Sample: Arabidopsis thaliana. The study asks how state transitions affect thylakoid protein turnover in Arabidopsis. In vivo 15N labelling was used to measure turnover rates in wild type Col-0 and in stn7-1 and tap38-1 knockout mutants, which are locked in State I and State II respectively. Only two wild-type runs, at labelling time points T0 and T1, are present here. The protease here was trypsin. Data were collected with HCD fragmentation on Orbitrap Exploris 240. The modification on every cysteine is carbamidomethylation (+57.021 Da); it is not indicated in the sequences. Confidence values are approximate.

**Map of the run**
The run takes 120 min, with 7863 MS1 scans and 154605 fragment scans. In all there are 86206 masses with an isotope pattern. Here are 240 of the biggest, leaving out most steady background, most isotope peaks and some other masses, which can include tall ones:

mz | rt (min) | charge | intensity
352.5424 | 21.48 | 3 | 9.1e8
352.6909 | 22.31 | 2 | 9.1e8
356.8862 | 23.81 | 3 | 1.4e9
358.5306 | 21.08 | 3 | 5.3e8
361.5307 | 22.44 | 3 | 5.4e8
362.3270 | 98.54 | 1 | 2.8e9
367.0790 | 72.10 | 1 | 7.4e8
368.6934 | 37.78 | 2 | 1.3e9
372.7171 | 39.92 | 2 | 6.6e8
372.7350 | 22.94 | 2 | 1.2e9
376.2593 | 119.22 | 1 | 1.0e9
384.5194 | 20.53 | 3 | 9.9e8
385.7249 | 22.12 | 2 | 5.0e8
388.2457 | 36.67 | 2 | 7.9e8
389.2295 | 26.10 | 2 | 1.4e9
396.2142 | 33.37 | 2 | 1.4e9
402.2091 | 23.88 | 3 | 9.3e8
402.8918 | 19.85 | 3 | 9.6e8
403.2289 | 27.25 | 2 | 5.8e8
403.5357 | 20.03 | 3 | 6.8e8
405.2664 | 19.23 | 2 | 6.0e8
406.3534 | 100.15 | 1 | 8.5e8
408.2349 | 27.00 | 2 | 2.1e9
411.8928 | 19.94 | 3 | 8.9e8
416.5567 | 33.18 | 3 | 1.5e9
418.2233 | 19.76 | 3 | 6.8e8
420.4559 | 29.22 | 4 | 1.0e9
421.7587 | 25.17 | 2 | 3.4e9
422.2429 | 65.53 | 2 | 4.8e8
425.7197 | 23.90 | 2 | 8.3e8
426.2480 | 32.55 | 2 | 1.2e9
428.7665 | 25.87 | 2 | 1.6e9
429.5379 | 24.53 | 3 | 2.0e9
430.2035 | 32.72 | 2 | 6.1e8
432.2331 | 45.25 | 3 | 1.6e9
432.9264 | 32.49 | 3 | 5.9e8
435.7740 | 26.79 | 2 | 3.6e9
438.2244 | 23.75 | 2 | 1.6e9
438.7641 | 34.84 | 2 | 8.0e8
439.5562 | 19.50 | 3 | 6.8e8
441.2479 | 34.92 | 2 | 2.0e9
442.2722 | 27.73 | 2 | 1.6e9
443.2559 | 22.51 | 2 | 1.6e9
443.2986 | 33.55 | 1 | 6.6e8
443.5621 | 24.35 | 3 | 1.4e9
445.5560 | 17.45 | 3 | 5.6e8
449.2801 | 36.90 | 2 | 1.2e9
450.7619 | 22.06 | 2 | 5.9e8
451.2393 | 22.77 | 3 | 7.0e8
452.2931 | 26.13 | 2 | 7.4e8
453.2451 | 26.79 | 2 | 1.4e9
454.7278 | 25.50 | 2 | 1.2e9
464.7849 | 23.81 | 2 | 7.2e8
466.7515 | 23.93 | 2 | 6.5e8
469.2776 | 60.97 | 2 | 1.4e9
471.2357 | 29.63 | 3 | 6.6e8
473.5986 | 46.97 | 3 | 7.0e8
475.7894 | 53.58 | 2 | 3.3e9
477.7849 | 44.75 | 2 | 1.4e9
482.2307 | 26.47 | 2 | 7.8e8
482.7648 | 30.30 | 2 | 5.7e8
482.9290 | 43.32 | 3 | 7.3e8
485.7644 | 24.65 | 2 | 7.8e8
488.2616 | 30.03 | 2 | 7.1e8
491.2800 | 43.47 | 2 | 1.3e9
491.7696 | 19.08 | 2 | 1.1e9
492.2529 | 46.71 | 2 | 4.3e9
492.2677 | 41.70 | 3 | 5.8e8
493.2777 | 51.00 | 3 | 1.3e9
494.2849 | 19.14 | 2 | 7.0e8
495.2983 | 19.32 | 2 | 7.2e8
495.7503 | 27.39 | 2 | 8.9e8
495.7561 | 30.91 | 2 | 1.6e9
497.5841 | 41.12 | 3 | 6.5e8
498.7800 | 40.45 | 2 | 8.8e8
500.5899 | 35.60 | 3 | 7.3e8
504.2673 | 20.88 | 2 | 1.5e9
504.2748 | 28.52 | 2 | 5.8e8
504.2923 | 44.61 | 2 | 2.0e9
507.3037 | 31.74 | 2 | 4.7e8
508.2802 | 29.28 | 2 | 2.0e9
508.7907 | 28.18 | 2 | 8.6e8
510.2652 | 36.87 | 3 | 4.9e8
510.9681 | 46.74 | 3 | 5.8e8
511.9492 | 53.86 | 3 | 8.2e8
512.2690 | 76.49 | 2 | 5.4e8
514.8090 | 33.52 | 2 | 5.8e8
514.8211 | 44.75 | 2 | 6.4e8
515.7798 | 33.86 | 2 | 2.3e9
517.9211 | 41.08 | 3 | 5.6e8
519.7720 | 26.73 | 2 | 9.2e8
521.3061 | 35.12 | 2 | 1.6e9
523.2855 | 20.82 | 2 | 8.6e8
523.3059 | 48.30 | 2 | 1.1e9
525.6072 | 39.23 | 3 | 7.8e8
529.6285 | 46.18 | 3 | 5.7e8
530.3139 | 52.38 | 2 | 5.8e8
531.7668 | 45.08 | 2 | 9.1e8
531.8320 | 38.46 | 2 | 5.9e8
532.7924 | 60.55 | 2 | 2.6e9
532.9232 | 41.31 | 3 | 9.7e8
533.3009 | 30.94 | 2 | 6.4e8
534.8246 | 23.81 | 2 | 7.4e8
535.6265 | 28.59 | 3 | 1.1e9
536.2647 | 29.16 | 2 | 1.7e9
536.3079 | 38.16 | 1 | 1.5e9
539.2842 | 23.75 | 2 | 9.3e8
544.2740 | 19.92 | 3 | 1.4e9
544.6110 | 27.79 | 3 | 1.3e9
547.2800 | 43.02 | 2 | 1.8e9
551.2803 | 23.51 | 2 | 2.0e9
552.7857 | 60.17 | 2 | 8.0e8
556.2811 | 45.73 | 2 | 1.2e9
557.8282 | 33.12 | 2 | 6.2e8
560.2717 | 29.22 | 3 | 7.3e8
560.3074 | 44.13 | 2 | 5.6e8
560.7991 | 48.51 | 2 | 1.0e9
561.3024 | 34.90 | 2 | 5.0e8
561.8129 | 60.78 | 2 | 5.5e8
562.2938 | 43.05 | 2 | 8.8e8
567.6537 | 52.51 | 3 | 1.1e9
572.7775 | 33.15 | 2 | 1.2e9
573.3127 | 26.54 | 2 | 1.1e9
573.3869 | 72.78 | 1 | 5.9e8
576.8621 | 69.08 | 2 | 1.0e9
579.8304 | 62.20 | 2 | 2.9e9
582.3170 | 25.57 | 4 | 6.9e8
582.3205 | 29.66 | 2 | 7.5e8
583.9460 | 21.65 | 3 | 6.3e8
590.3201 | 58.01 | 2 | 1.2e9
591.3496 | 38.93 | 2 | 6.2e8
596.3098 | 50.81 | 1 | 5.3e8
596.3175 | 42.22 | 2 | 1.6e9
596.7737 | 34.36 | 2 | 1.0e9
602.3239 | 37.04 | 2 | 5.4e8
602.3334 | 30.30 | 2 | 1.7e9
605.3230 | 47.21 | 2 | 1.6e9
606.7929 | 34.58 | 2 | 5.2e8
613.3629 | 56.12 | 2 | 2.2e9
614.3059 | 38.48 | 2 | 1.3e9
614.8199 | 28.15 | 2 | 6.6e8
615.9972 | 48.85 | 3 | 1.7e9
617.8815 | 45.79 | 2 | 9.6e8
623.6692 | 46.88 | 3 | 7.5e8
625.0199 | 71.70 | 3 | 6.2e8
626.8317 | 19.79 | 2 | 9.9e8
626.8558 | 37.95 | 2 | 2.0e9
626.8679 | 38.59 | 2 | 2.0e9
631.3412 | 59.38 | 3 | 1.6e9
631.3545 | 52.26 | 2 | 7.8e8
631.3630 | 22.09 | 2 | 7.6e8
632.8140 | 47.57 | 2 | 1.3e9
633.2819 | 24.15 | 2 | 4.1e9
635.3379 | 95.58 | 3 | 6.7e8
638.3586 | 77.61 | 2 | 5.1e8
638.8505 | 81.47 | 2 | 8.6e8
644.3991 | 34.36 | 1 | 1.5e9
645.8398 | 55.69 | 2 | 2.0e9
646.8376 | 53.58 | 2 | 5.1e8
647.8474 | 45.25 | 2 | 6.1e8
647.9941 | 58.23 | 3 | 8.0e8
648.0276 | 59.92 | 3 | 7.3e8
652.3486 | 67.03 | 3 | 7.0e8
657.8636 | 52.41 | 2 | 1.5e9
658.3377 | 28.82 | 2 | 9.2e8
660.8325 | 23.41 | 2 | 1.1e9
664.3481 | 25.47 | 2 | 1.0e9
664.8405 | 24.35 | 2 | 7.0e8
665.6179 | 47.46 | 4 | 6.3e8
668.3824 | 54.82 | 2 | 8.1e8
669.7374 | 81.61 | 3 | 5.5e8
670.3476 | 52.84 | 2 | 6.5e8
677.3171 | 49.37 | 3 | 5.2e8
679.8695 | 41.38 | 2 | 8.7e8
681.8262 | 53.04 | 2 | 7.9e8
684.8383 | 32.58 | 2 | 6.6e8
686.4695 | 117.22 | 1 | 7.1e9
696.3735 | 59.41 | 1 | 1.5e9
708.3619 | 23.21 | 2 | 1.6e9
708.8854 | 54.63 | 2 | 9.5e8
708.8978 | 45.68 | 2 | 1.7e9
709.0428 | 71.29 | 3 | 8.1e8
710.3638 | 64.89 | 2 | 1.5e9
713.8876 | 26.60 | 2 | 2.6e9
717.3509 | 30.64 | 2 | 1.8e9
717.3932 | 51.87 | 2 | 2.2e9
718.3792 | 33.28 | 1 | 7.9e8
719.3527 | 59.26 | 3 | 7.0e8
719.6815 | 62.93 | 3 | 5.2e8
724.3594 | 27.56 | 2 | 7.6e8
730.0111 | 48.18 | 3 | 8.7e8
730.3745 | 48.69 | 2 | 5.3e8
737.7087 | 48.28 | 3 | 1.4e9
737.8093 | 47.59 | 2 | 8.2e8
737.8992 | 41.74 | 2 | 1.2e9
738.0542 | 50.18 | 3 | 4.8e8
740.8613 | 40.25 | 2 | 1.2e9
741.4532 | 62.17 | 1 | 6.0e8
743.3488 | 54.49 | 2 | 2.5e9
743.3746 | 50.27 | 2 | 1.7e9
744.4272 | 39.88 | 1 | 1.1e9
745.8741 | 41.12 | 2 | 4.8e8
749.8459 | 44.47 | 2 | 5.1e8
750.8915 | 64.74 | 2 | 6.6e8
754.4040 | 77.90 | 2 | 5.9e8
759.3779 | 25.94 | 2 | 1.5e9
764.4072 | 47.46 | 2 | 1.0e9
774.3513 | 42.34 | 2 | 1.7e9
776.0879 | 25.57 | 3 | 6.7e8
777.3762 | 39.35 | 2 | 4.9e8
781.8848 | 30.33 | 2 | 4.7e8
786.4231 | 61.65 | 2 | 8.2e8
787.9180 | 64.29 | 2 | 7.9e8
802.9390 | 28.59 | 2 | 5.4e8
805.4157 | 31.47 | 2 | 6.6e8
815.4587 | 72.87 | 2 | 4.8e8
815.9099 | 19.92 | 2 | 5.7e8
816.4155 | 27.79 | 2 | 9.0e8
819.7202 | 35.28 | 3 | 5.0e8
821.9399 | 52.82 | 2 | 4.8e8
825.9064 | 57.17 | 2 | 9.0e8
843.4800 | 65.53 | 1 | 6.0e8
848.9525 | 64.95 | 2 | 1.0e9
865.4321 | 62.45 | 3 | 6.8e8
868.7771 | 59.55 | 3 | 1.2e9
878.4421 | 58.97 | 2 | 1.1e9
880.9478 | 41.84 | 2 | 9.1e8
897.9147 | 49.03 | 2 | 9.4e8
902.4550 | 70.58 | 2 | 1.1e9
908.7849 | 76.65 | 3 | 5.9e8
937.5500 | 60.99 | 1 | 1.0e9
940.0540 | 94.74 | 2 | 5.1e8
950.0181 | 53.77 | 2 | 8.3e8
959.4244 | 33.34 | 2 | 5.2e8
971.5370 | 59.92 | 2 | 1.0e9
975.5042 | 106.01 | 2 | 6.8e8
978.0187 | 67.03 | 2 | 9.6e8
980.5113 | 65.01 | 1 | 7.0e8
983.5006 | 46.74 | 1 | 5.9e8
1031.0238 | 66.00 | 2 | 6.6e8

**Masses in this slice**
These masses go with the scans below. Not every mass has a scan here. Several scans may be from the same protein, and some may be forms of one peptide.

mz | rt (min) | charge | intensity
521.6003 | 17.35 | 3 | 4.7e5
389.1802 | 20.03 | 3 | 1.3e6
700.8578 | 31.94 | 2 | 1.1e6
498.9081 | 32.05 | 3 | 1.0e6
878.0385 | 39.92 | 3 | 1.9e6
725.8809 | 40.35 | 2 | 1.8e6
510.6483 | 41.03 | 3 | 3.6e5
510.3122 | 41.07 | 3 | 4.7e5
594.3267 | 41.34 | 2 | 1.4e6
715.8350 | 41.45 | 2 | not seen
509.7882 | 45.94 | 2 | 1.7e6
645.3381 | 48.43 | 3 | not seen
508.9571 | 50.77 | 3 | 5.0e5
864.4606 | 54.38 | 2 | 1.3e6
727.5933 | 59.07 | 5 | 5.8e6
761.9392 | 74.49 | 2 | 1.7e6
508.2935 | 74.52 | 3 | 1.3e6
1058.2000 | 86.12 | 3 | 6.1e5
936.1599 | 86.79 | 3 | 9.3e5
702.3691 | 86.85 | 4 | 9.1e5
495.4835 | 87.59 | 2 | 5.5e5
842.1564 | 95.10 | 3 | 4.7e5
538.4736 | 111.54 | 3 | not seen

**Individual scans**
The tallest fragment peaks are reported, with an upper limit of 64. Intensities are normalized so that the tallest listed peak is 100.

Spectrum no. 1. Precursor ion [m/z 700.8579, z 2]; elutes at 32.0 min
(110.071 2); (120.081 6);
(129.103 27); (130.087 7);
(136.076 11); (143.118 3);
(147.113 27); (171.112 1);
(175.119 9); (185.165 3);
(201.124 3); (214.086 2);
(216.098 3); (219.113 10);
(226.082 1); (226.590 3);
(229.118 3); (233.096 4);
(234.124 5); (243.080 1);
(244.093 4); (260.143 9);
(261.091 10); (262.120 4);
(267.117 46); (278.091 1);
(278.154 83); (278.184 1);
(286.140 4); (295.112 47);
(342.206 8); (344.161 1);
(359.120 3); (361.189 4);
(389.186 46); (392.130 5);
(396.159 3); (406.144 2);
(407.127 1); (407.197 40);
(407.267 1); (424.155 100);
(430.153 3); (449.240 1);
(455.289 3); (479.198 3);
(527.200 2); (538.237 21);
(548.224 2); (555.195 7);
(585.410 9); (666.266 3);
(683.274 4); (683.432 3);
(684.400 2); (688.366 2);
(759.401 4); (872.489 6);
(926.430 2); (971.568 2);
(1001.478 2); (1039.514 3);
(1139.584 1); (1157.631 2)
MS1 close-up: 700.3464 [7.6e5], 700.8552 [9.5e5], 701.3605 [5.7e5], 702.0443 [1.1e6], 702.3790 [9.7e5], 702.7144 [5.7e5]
Annotated peaks:
mz,ion
147.113,y1 +K
688.366,y6
759.401,y7 +A
872.489,y8 +L
971.568,y9 +V
1157.631,y11 +DA
244.093,b2 +NE
359.120,b3 +D
430.153,b4 +A
129.103,y1-H2O
130.087,y1-NH3
226.082,b2-H2O
216.098,a2
Peptide: NEDAVLADQLGQK
Confidence: probable

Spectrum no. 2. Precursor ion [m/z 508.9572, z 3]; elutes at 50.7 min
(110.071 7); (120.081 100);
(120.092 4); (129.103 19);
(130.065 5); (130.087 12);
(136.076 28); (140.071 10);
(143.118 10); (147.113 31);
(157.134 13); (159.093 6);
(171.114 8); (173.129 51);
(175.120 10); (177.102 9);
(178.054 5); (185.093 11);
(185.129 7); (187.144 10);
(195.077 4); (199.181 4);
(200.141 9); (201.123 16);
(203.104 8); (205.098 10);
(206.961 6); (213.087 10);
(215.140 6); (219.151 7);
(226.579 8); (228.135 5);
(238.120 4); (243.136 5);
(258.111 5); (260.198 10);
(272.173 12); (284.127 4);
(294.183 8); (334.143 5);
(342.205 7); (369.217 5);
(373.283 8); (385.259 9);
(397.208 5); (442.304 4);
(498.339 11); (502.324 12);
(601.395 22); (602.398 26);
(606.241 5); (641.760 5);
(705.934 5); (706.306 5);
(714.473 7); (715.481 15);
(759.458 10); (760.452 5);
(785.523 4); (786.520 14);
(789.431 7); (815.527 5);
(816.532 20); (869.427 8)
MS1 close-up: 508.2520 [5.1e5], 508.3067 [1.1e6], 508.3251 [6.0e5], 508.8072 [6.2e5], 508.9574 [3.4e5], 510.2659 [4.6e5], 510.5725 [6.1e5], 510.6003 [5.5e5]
Annotated peaks:
mz,ion
175.120,y1 +R
272.173,y2 +P
385.259,y3 +I
498.339,y4 +L
759.458,y7 +GGF
201.123,b2 +VT
173.129,a2
228.135,int. LGG
110.071,Imm-H
120.081,Imm-F
Peptide: VTHDTVLGGFLIPR
Confidence: probable
Another precursor seems to contribute: TVTIVELIK (2+, m/z 508.33): y1 147.113, y2 260.198, y3 373.283, y4 502.324, y5 601.395, y7 815.527

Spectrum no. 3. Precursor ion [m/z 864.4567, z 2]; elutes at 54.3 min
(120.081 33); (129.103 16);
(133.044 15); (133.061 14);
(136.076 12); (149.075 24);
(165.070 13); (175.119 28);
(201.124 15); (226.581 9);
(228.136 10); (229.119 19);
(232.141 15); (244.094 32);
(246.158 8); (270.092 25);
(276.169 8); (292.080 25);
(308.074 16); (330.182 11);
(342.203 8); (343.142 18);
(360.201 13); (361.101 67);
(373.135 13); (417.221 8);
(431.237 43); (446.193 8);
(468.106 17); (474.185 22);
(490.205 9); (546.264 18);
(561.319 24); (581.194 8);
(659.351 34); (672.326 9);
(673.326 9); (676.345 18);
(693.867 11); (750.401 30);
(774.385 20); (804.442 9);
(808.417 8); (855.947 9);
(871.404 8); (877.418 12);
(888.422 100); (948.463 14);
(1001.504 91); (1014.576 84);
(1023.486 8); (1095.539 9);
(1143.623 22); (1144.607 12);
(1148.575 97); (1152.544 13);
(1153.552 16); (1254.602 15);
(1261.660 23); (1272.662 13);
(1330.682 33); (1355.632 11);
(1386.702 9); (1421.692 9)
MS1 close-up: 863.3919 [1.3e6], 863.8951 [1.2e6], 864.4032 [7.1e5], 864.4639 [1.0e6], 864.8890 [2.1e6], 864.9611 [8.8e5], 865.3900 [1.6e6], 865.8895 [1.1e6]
Annotated peaks:
mz,ion
175.119,y1 +R
276.169,y2 +T
561.319,y4 +WV
676.345,y5 +D
804.442,y6 +K
1014.576,y8 +PL
1143.623,y9 +E
1272.662,y10 +E
1386.702,y11 +N
693.867,y11^2
750.401,y12^2 +L
229.119,b2 +LD
342.203,b3 +L
201.124,a2
855.947,p-NH3^2
373.135,int. NEE
Peptide: LDLNEEPLKDWVTR
Confidence: secure
Another precursor seems to contribute: M(ox)CCLFINDLDAGAGR (2+, m/z 864.89): y2 232.141, b2 308.074, y4 360.201, y5 431.237, b3 468.106, y6 546.264, b4 581.194, y7 659.351, y9 888.422, y10 1001.504, y11 1148.575, y12 1261.660, y13 1421.692

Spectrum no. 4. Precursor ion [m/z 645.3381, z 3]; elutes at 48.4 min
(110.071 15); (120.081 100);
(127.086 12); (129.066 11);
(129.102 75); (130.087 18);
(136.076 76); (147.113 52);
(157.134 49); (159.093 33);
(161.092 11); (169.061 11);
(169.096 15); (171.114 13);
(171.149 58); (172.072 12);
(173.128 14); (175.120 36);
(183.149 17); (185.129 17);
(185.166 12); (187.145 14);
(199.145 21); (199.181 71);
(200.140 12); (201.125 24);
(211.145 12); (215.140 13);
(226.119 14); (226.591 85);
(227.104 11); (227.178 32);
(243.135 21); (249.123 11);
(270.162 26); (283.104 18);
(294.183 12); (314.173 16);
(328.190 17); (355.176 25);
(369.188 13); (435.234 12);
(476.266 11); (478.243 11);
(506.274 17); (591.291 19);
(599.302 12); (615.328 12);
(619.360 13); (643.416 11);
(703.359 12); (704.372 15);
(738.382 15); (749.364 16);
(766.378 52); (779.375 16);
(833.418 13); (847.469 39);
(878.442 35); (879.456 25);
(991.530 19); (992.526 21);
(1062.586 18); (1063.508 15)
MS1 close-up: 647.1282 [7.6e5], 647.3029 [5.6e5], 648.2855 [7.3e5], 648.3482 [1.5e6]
Annotated peaks:
mz,ion
147.113,y1 +K
766.378,y7
879.456,y8 +I
992.526,y9 +L
227.178,b2 +LL
129.102,y1-H2O
130.087,y1-NH3
749.364,y7-NH3
199.181,a2
Peptide: LLNEAASENLISSSQMVK
Confidence: probable

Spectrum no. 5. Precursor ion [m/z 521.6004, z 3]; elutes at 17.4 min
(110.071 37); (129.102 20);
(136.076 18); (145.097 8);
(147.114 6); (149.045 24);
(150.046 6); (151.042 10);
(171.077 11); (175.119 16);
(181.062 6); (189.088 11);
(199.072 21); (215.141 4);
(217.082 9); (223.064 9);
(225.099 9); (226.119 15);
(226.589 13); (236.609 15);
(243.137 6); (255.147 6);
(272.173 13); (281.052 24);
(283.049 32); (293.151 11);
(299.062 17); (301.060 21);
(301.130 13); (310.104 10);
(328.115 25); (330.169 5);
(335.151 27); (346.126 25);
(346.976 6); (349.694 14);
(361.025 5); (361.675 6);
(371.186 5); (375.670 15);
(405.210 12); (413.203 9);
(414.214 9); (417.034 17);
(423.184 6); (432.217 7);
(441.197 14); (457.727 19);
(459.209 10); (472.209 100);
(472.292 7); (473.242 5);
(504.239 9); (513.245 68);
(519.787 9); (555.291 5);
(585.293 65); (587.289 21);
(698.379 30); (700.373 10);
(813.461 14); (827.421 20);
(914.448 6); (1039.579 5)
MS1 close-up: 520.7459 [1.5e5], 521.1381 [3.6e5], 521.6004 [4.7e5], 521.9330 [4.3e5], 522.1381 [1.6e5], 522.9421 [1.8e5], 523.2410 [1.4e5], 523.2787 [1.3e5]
Annotated peaks:
mz,ion
175.119,y1 +R
272.173,y2 +P
473.242,y4 +SN
587.289,y5 +N
700.373,y6 +L
813.461,y7 +L
519.787,y9^2 +PQ
301.130,b2 +YH
375.670,b6^2
432.217,b7^2 +L
255.147,y2-NH3
110.071,Imm-H
136.076,Imm-Y
Peptide: YHSHPQLLNSNPR
Confidence: secure

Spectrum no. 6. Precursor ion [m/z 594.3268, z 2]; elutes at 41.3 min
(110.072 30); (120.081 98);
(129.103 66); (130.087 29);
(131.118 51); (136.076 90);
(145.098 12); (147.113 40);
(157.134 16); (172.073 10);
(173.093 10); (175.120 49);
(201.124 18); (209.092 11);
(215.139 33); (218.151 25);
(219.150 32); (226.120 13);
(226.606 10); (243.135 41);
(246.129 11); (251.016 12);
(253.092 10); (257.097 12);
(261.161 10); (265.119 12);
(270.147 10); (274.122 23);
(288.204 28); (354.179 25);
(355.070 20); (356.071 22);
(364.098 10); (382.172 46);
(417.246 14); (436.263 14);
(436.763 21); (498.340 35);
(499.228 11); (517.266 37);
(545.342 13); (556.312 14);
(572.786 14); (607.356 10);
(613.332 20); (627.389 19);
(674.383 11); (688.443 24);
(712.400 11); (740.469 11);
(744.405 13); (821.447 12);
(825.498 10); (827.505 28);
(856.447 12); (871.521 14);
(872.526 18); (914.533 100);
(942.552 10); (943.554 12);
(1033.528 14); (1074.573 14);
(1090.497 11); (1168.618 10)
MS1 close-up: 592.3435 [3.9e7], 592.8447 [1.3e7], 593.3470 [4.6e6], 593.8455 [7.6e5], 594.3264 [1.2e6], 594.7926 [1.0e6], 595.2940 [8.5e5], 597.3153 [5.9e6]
Annotated peaks:
mz,ion
175.120,y1 +R
288.204,y2 +L
498.340,y4 +PI
627.389,y5 +E
740.469,y6 +L
827.505,y7 +S
914.533,y8 +S
1074.573,y9 +C
274.122,b2 +LC
246.129,a2
Peptide: LCSSLEPILR
Confidence: secure

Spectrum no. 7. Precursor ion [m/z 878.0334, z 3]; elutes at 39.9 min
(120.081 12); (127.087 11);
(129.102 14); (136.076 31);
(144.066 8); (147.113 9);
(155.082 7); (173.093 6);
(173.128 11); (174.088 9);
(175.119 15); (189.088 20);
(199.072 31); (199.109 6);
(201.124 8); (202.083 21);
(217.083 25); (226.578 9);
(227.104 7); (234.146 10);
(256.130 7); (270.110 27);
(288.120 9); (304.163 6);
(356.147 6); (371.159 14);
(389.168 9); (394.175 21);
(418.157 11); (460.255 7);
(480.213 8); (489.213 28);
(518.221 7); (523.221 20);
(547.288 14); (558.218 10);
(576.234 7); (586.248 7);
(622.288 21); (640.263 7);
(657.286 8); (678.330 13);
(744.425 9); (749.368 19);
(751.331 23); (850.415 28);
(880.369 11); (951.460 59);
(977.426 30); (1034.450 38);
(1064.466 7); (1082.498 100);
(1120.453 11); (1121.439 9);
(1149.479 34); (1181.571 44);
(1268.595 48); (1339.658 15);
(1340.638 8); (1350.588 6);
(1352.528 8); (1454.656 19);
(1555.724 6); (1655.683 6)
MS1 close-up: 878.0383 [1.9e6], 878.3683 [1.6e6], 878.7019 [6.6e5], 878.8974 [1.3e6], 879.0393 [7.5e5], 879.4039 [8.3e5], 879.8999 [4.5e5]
Annotated peaks: no ion series assigned
Peptide: no peptide assigned

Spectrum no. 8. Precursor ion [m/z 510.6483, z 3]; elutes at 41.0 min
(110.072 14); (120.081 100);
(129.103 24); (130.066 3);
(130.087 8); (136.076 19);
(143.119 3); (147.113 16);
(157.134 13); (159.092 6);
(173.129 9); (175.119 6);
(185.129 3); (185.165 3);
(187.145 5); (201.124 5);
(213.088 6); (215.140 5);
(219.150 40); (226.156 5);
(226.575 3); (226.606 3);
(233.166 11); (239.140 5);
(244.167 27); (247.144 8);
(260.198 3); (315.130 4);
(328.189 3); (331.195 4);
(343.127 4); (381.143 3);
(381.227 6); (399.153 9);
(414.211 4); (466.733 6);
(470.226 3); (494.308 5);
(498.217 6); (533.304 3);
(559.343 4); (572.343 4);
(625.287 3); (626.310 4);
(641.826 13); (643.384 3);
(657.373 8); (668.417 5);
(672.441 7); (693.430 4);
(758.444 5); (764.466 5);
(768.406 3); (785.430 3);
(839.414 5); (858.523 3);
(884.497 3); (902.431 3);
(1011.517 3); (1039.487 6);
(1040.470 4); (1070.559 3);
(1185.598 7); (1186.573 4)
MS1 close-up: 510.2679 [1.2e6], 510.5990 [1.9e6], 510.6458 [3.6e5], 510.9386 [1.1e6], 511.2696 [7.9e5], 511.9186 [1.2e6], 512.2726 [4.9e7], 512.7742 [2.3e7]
Annotated peaks:
mz,ion
147.113,y1 +K
260.198,y2 +L
559.343,y5 +VEA
672.441,y6 +I
858.523,y8 +SV
758.444,b7
129.103,y1-H2O
130.087,y1-NH3
120.081,Imm-F
Peptide: KRPAFASVIVEALK as its M+1 isotope
Confidence: favoured

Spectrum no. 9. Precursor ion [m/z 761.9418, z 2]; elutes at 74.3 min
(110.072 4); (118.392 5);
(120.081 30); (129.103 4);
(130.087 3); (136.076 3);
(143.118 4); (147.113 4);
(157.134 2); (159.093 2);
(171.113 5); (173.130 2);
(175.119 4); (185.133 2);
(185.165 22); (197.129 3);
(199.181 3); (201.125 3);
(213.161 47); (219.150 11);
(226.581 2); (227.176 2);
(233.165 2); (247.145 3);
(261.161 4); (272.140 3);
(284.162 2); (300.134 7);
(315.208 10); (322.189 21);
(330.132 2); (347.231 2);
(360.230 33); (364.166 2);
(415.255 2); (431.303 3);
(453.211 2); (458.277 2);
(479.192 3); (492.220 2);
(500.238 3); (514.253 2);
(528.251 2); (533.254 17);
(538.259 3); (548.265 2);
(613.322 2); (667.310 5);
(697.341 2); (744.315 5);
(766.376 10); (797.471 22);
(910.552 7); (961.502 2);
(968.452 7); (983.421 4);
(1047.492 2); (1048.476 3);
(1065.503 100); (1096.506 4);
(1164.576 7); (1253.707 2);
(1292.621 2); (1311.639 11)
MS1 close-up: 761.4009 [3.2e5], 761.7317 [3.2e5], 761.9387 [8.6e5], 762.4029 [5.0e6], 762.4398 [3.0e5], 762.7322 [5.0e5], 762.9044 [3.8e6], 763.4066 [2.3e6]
Annotated peaks:
mz,ion
175.119,y1 +R
797.471,y7
910.552,y8 +L
1253.707,y11 +DDI
171.113,b2 +AV
500.238,b5 +VDD
613.322,b6 +I
143.118,a2
120.081,Imm-F
Peptide: AVVDDILPPAFLPR
Confidence: probable

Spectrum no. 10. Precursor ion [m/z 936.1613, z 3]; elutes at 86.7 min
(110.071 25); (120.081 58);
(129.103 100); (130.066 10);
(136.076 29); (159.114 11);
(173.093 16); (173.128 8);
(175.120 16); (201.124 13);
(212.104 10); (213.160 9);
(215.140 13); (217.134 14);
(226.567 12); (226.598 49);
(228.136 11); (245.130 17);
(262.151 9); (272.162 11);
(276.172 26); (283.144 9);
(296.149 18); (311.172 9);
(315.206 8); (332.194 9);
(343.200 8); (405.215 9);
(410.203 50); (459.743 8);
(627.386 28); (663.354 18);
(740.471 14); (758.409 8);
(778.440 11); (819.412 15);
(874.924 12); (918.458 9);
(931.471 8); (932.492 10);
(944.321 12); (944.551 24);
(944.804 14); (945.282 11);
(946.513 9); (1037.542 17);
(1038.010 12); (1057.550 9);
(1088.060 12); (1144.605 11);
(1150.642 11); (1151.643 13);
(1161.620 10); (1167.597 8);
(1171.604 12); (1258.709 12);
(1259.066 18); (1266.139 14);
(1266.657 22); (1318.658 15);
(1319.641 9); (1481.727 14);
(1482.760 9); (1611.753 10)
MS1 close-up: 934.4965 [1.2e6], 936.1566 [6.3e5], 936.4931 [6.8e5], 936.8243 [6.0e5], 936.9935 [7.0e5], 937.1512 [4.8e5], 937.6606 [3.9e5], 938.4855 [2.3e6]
Annotated peaks:
mz,ion
175.120,y1 +R
627.386,y5
740.471,y6 +I
1057.550,y9 +SDD
1171.604,y10 +N
1318.658,y11 +F
1481.727,y12 +Y
1038.010,y17^2
1266.139,y21^2
276.172,b2 +FK
405.215,b3 +E
946.513,b8
663.354,b11^2 +IHE
110.071,Imm-H
120.081,Imm-F
136.076,Imm-Y
Peptide: FKEDIVTIIHEYFNSDDIPELIR
Confidence: probable
Another precursor seems to contribute: TAVATDTILNQQGQNVICVYVAIGQK (3+, m/z 935.50): b2 173.093, b3 272.162, y3 332.194, b4 343.200, y9 1037.542

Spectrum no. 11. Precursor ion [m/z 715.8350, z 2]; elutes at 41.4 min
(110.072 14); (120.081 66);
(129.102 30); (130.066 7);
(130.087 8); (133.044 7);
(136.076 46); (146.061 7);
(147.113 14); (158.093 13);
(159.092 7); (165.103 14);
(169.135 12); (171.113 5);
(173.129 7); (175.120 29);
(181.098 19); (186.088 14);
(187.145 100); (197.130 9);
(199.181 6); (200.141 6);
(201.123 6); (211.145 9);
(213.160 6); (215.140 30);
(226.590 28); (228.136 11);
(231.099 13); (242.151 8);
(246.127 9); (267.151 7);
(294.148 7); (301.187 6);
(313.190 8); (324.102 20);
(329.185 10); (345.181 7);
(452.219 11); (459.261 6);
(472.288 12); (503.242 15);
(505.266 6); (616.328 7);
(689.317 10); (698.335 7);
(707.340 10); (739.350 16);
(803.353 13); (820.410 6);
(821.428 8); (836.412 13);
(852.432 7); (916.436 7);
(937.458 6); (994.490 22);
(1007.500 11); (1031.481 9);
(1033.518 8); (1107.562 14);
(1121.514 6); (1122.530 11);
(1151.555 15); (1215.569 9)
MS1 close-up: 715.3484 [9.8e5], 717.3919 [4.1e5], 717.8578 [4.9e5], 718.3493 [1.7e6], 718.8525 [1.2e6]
Annotated peaks:
mz,ion
175.120,y1 +R
503.242,y4 +PCA
616.328,y5 +L
836.412,y7 +GY
937.458,y8 +T
994.490,y9 +G
1107.562,y10 +L
324.102,b2 +YC
158.093,y1-NH3
329.185,int. LGTG
133.044,Imm-C(cam)
136.076,Imm-Y
Peptide: YCLGTGYLPCAR
Confidence: secure

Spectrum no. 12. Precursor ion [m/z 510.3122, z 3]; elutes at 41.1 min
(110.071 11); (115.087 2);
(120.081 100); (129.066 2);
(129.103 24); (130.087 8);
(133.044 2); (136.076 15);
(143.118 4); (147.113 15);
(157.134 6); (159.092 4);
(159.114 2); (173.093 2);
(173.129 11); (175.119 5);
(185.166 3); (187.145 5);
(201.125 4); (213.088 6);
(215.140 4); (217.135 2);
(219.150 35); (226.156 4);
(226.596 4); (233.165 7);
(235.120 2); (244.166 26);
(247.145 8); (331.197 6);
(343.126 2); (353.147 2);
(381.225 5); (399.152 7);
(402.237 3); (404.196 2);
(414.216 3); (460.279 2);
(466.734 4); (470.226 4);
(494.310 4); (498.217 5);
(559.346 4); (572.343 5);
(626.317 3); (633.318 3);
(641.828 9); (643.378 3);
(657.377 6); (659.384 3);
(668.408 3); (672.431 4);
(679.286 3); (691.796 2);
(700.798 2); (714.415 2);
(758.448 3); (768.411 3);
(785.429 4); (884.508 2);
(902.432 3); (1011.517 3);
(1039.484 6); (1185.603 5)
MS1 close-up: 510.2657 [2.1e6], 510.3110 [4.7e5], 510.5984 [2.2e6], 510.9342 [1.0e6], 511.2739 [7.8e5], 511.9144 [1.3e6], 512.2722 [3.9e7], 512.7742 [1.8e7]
Annotated peaks:
mz,ion
147.113,y1 +K
460.279,y4 +EAL
559.346,y5 +V
672.431,y6 +I
129.103,y1-H2O
130.087,y1-NH3
120.081,Imm-F
Peptide: KRPAFASVIVEALK
Confidence: probable

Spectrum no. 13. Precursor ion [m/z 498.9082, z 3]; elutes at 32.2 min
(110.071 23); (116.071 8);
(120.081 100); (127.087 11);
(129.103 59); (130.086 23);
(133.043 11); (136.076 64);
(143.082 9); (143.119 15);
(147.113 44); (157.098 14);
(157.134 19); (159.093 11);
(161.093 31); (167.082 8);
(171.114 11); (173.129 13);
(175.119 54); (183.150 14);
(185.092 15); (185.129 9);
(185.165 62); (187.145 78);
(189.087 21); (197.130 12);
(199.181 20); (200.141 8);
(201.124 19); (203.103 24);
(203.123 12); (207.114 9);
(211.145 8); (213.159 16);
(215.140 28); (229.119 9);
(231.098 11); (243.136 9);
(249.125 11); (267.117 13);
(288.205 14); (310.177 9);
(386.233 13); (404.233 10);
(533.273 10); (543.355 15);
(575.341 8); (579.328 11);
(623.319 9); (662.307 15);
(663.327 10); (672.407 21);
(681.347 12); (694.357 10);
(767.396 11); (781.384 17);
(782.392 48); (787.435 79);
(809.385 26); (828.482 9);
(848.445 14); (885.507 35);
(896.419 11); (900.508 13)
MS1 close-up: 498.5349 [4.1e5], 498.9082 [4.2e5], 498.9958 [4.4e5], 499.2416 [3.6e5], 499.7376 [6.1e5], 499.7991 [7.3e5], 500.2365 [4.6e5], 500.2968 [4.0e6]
Annotated peaks:
mz,ion
147.113,y1 +K
848.445,y7
231.098,b2 +TE
129.103,y1-H2O
130.086,y1-NH3
200.141,y2-H2O
201.124,y2-NH3
203.103,a2
110.071,Imm-H
120.081,Imm-F
Peptide: TEEMGVAFHQFAK
Confidence: probable

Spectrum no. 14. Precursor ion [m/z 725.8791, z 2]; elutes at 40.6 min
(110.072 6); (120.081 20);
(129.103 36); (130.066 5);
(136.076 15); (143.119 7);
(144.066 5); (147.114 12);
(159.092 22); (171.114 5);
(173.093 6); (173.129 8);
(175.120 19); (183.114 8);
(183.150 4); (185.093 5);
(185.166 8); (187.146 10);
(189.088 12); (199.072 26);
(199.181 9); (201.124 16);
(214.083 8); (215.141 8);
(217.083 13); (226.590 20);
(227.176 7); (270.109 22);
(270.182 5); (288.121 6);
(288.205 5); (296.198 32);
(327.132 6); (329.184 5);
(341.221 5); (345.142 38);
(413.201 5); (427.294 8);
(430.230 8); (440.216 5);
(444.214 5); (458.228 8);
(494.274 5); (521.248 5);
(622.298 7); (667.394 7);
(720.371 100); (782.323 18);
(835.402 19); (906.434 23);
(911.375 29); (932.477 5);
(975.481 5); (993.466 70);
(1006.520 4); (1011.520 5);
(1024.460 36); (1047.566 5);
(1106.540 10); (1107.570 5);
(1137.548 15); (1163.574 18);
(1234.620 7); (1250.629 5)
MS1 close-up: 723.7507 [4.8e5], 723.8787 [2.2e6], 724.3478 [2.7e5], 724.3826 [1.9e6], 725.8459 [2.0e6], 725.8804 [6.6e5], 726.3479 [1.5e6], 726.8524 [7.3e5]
Annotated peaks:
mz,ion
175.120,y1 +R
521.248,y4 +SCV
622.298,y5 +T
782.323,y6 +C
911.375,y7 +E
1024.460,y8 +L
1137.548,y9 +I
1250.629,y10 +I
201.124,b2 +VT
427.294,b4 +II
183.114,b2-H2O
296.198,b3-H2O
173.129,a2
Peptide: VTIILECTSCVR
Confidence: secure

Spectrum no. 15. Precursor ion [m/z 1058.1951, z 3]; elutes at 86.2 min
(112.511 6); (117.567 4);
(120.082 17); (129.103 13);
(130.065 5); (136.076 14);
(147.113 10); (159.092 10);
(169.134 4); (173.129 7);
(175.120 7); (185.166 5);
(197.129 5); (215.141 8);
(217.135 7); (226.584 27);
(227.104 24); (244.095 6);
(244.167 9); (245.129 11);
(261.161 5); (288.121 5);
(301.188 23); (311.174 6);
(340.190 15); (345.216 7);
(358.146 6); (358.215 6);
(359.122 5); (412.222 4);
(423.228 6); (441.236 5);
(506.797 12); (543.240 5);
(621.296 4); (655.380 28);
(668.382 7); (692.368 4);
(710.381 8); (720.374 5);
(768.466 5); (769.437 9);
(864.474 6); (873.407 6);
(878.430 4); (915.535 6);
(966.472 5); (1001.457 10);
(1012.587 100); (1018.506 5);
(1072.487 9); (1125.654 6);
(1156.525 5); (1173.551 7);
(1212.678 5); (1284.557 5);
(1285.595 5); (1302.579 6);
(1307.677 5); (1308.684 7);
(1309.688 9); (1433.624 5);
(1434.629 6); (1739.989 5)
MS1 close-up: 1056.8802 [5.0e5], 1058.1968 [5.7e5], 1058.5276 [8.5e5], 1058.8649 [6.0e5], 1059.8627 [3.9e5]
Annotated peaks:
mz,ion
147.113,y1 +K
244.167,y2 +P
345.216,y3 +T
655.380,y6 +PNV
768.466,y7 +L
915.535,y8 +F
1012.587,y9 +P
506.797,y9^2
1739.989,y16
543.240,b5
1001.457,b9
1072.487,b10 +A
1173.551,b11 +T
1302.579,b12 +E
1433.624,b13 +M
129.103,y1-H2O
1284.557,b12-H2O
197.129,int. IT-H2O
215.141,int. IT
217.135,int. PF-CO
227.104,int. PE
244.095,int. NE
245.129,int. PF
261.161,int. FL
311.174,int. PNV
340.190,int. PEI
358.146,int. EMP
358.215,int. IPF
359.122,int. NED
412.222,int. PNVT
441.236,int. PEIT
668.382,int. PFLPNV
120.082,Imm-F
1434.629,b13 M+1
Peptide: AINEDSELEATEMPEITSSIPFLPNVTPK
Confidence: secure

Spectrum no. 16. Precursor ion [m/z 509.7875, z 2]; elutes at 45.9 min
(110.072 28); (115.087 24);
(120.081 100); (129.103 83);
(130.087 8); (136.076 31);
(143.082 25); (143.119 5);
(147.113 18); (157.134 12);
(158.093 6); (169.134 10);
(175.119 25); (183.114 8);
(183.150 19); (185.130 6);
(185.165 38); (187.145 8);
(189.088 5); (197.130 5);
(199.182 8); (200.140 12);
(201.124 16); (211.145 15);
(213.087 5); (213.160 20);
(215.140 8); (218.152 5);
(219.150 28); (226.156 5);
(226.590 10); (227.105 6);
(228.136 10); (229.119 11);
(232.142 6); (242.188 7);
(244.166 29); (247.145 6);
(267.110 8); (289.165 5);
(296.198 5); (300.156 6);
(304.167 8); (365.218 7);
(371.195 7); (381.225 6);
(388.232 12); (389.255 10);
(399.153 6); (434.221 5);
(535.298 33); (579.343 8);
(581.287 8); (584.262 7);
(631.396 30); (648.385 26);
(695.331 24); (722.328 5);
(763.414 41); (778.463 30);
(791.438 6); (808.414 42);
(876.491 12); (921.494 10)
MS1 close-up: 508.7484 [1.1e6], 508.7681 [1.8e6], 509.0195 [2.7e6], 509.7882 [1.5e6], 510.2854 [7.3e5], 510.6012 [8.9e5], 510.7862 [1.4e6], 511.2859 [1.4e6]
Annotated peaks:
mz,ion
175.119,y1 +R
289.165,y2 +N
388.232,y3 +V
535.298,y4 +F
648.385,y5 +I
763.414,y6 +D
876.491,y7 +L
143.082,b2 +AA
371.195,b4 +LD
158.093,y1-NH3
115.087,a2
300.156,int. ALD
120.081,Imm-F
Peptide: AALDIFVNR
Confidence: secure

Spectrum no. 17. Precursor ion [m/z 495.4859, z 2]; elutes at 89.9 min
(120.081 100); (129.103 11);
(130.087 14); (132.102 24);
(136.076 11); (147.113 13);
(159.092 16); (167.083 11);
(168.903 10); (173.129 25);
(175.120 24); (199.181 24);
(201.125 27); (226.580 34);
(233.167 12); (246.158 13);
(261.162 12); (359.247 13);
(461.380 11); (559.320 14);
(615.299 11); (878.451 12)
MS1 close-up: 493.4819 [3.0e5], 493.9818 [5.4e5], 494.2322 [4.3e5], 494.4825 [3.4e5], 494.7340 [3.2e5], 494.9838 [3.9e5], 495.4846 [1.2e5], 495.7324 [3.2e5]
Annotated peaks: no ion series assigned
Peptide: unknown

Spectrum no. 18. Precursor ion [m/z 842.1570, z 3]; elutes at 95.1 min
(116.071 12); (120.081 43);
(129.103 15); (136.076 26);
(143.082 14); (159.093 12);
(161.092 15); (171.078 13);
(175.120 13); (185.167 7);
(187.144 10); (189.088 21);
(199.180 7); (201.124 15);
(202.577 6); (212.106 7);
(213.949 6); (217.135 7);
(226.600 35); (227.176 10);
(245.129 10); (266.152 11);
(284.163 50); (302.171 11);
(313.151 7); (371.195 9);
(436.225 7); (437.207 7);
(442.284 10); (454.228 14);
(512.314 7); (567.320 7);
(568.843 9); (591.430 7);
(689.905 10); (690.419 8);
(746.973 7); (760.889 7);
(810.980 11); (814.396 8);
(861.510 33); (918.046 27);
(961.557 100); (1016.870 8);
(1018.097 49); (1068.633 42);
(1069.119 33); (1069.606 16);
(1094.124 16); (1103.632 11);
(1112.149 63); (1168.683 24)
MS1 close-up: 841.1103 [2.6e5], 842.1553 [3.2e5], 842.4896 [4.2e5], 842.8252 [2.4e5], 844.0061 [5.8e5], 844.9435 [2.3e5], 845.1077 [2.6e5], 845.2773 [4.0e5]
Annotated peaks:
mz,ion
175.120,y1 +R
512.314,y9^2
568.843,y10^2 +L
689.905,y12^2 +IE
810.980,y14^2 +EL
861.510,y15^2 +T
918.046,y16^2 +L
961.557,y17^2 +S
1018.097,y18^2 +I
1068.633,y19^2 +T
1112.149,y20^2 +S
1168.683,y21^2 +L
189.088,b2 +ST
302.171,b3 +L
245.129,y2-NH3
1103.632,y20-NH3^2
171.078,b2-H2O
284.163,b3-H2O
371.195,b4-H2O
161.092,a2
199.180,int. LI-CO
201.124,int. LS
227.176,int. LI
Peptide: STLSTISLTELIELLPQLGRPSR
Confidence: secure

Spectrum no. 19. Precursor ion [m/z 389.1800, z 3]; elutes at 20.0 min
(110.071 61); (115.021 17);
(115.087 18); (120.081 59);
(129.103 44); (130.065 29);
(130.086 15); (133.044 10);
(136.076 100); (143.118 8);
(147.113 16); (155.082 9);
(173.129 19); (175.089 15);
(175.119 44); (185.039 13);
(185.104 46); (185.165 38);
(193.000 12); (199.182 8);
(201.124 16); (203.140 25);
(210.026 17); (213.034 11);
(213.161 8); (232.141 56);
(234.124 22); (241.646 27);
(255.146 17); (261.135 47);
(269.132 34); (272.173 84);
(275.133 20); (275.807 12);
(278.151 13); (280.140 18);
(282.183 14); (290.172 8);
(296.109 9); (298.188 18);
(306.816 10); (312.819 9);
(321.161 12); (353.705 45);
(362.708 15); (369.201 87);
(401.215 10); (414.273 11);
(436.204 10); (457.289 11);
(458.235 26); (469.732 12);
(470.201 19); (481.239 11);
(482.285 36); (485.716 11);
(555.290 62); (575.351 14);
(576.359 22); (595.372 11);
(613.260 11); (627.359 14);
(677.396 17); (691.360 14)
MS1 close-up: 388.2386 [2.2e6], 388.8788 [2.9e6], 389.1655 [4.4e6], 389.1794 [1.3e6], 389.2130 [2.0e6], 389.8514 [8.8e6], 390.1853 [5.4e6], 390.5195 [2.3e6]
Annotated peaks:
mz,ion
147.113,y1 +K
470.201,y3 +CY
436.204,b3 +KFC
129.103,y1-H2O
130.086,y1-NH3
120.081,Imm-F
133.044,Imm-C(cam)
136.076,Imm-Y
Peptide: KFCPYCYK
Confidence: favoured

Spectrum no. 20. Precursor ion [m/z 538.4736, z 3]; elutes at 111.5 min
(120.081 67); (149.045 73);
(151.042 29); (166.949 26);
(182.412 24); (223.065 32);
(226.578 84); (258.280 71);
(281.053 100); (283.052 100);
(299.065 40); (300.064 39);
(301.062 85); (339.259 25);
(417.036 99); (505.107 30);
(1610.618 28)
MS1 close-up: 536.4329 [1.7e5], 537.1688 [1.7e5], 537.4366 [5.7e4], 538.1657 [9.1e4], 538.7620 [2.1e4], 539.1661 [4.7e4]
Annotated peaks: no ion series assigned
Peptide: not identified

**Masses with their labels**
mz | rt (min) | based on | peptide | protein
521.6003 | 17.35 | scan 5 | YHSHPQLLNSNPR | CBP60B
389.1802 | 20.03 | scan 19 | KFCPYCYK (uncertain) | rpl33, if the peptide is right
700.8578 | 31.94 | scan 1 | NEDAVLADQLGQK | Putative mitochondrial carrier protein (Q9SJ70)
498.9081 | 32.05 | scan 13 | TEEMGVAFHQFAK | hypothetical protein (A0A7G2FCP9)
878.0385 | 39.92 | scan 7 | unknown | -
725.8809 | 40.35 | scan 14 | VTIILECTSCVR | rpl33
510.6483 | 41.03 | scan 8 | KRPAFASVIVEALK as its M+1 isotope (uncertain) | CBP60B, if the peptide is right
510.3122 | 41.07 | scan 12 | KRPAFASVIVEALK | CBP60B
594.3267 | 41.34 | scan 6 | LCSSLEPILR | CBP60B (or a close relative)
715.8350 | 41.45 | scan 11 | YCLGTGYLPCAR | hypothetical protein (A0A7G2FCP9)
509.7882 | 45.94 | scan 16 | AALDIFVNR | hypothetical protein (A0A7G2FCP9)
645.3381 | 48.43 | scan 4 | LLNEAASENLISSSQMVK | MRF3
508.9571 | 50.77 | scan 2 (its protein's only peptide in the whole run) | VTHDTVLGGFLIPR | CYP89A9 (rests on one peptide)
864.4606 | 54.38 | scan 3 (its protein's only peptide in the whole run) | LDLNEEPLKDWVTR | At1g28150 (rests on one peptide)
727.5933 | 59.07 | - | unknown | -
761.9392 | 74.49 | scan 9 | AVVDDILPPAFLPR | MRF3
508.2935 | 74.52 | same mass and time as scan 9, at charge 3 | AVVDDILPPAFLPR | MRF3
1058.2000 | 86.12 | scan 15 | AINEDSELEATEMPEITSSIPFLPNVTPK | hypothetical protein (A0A7G2FCP9)
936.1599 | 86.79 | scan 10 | FKEDIVTIIHEYFNSDDIPELIR | MRF3
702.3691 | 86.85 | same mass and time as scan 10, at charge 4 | FKEDIVTIIHEYFNSDDIPELIR | MRF3
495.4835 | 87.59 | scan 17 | unknown | -
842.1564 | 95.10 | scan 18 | STLSTISLTELIELLPQLGRPSR | Putative mitochondrial carrier protein (Q9SJ70)
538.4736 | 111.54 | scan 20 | unknown | -

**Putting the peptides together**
- Scans 1 and 18: 2 peptides of Putative mitochondrial carrier protein (At2g35800, Q9SJ70). These scans cover residues 335-357 and 829-841 of its 844 residues.
- Scans 4, 9 and 10: 3 peptides of MA3 DOMAIN-CONTAINING TRANSLATION REGULATORY FACTOR 3 (MRF3, Q8W4Q4). These scans cover residues 221-234, 338-355 and 415-437 of its 702 residues.
- Scans 5, 6 and 12: 3 peptides of Calmodulin-binding protein 60 B (CBP60B, Q9FKL6). These scans cover residues 27-40, 47-56 and 453-465 of its 647 residues. 1 of the peptides could also come from a close relative. Scan 8 may belong here too.
- Scans 11, 13, 15 and 16: 4 peptides of hypothetical protein (AT9943_LOCUS18455, A0A7G2FCP9). These scans cover residues 148-156, 401-413, 490-518 and 608-619 of its 683 residues.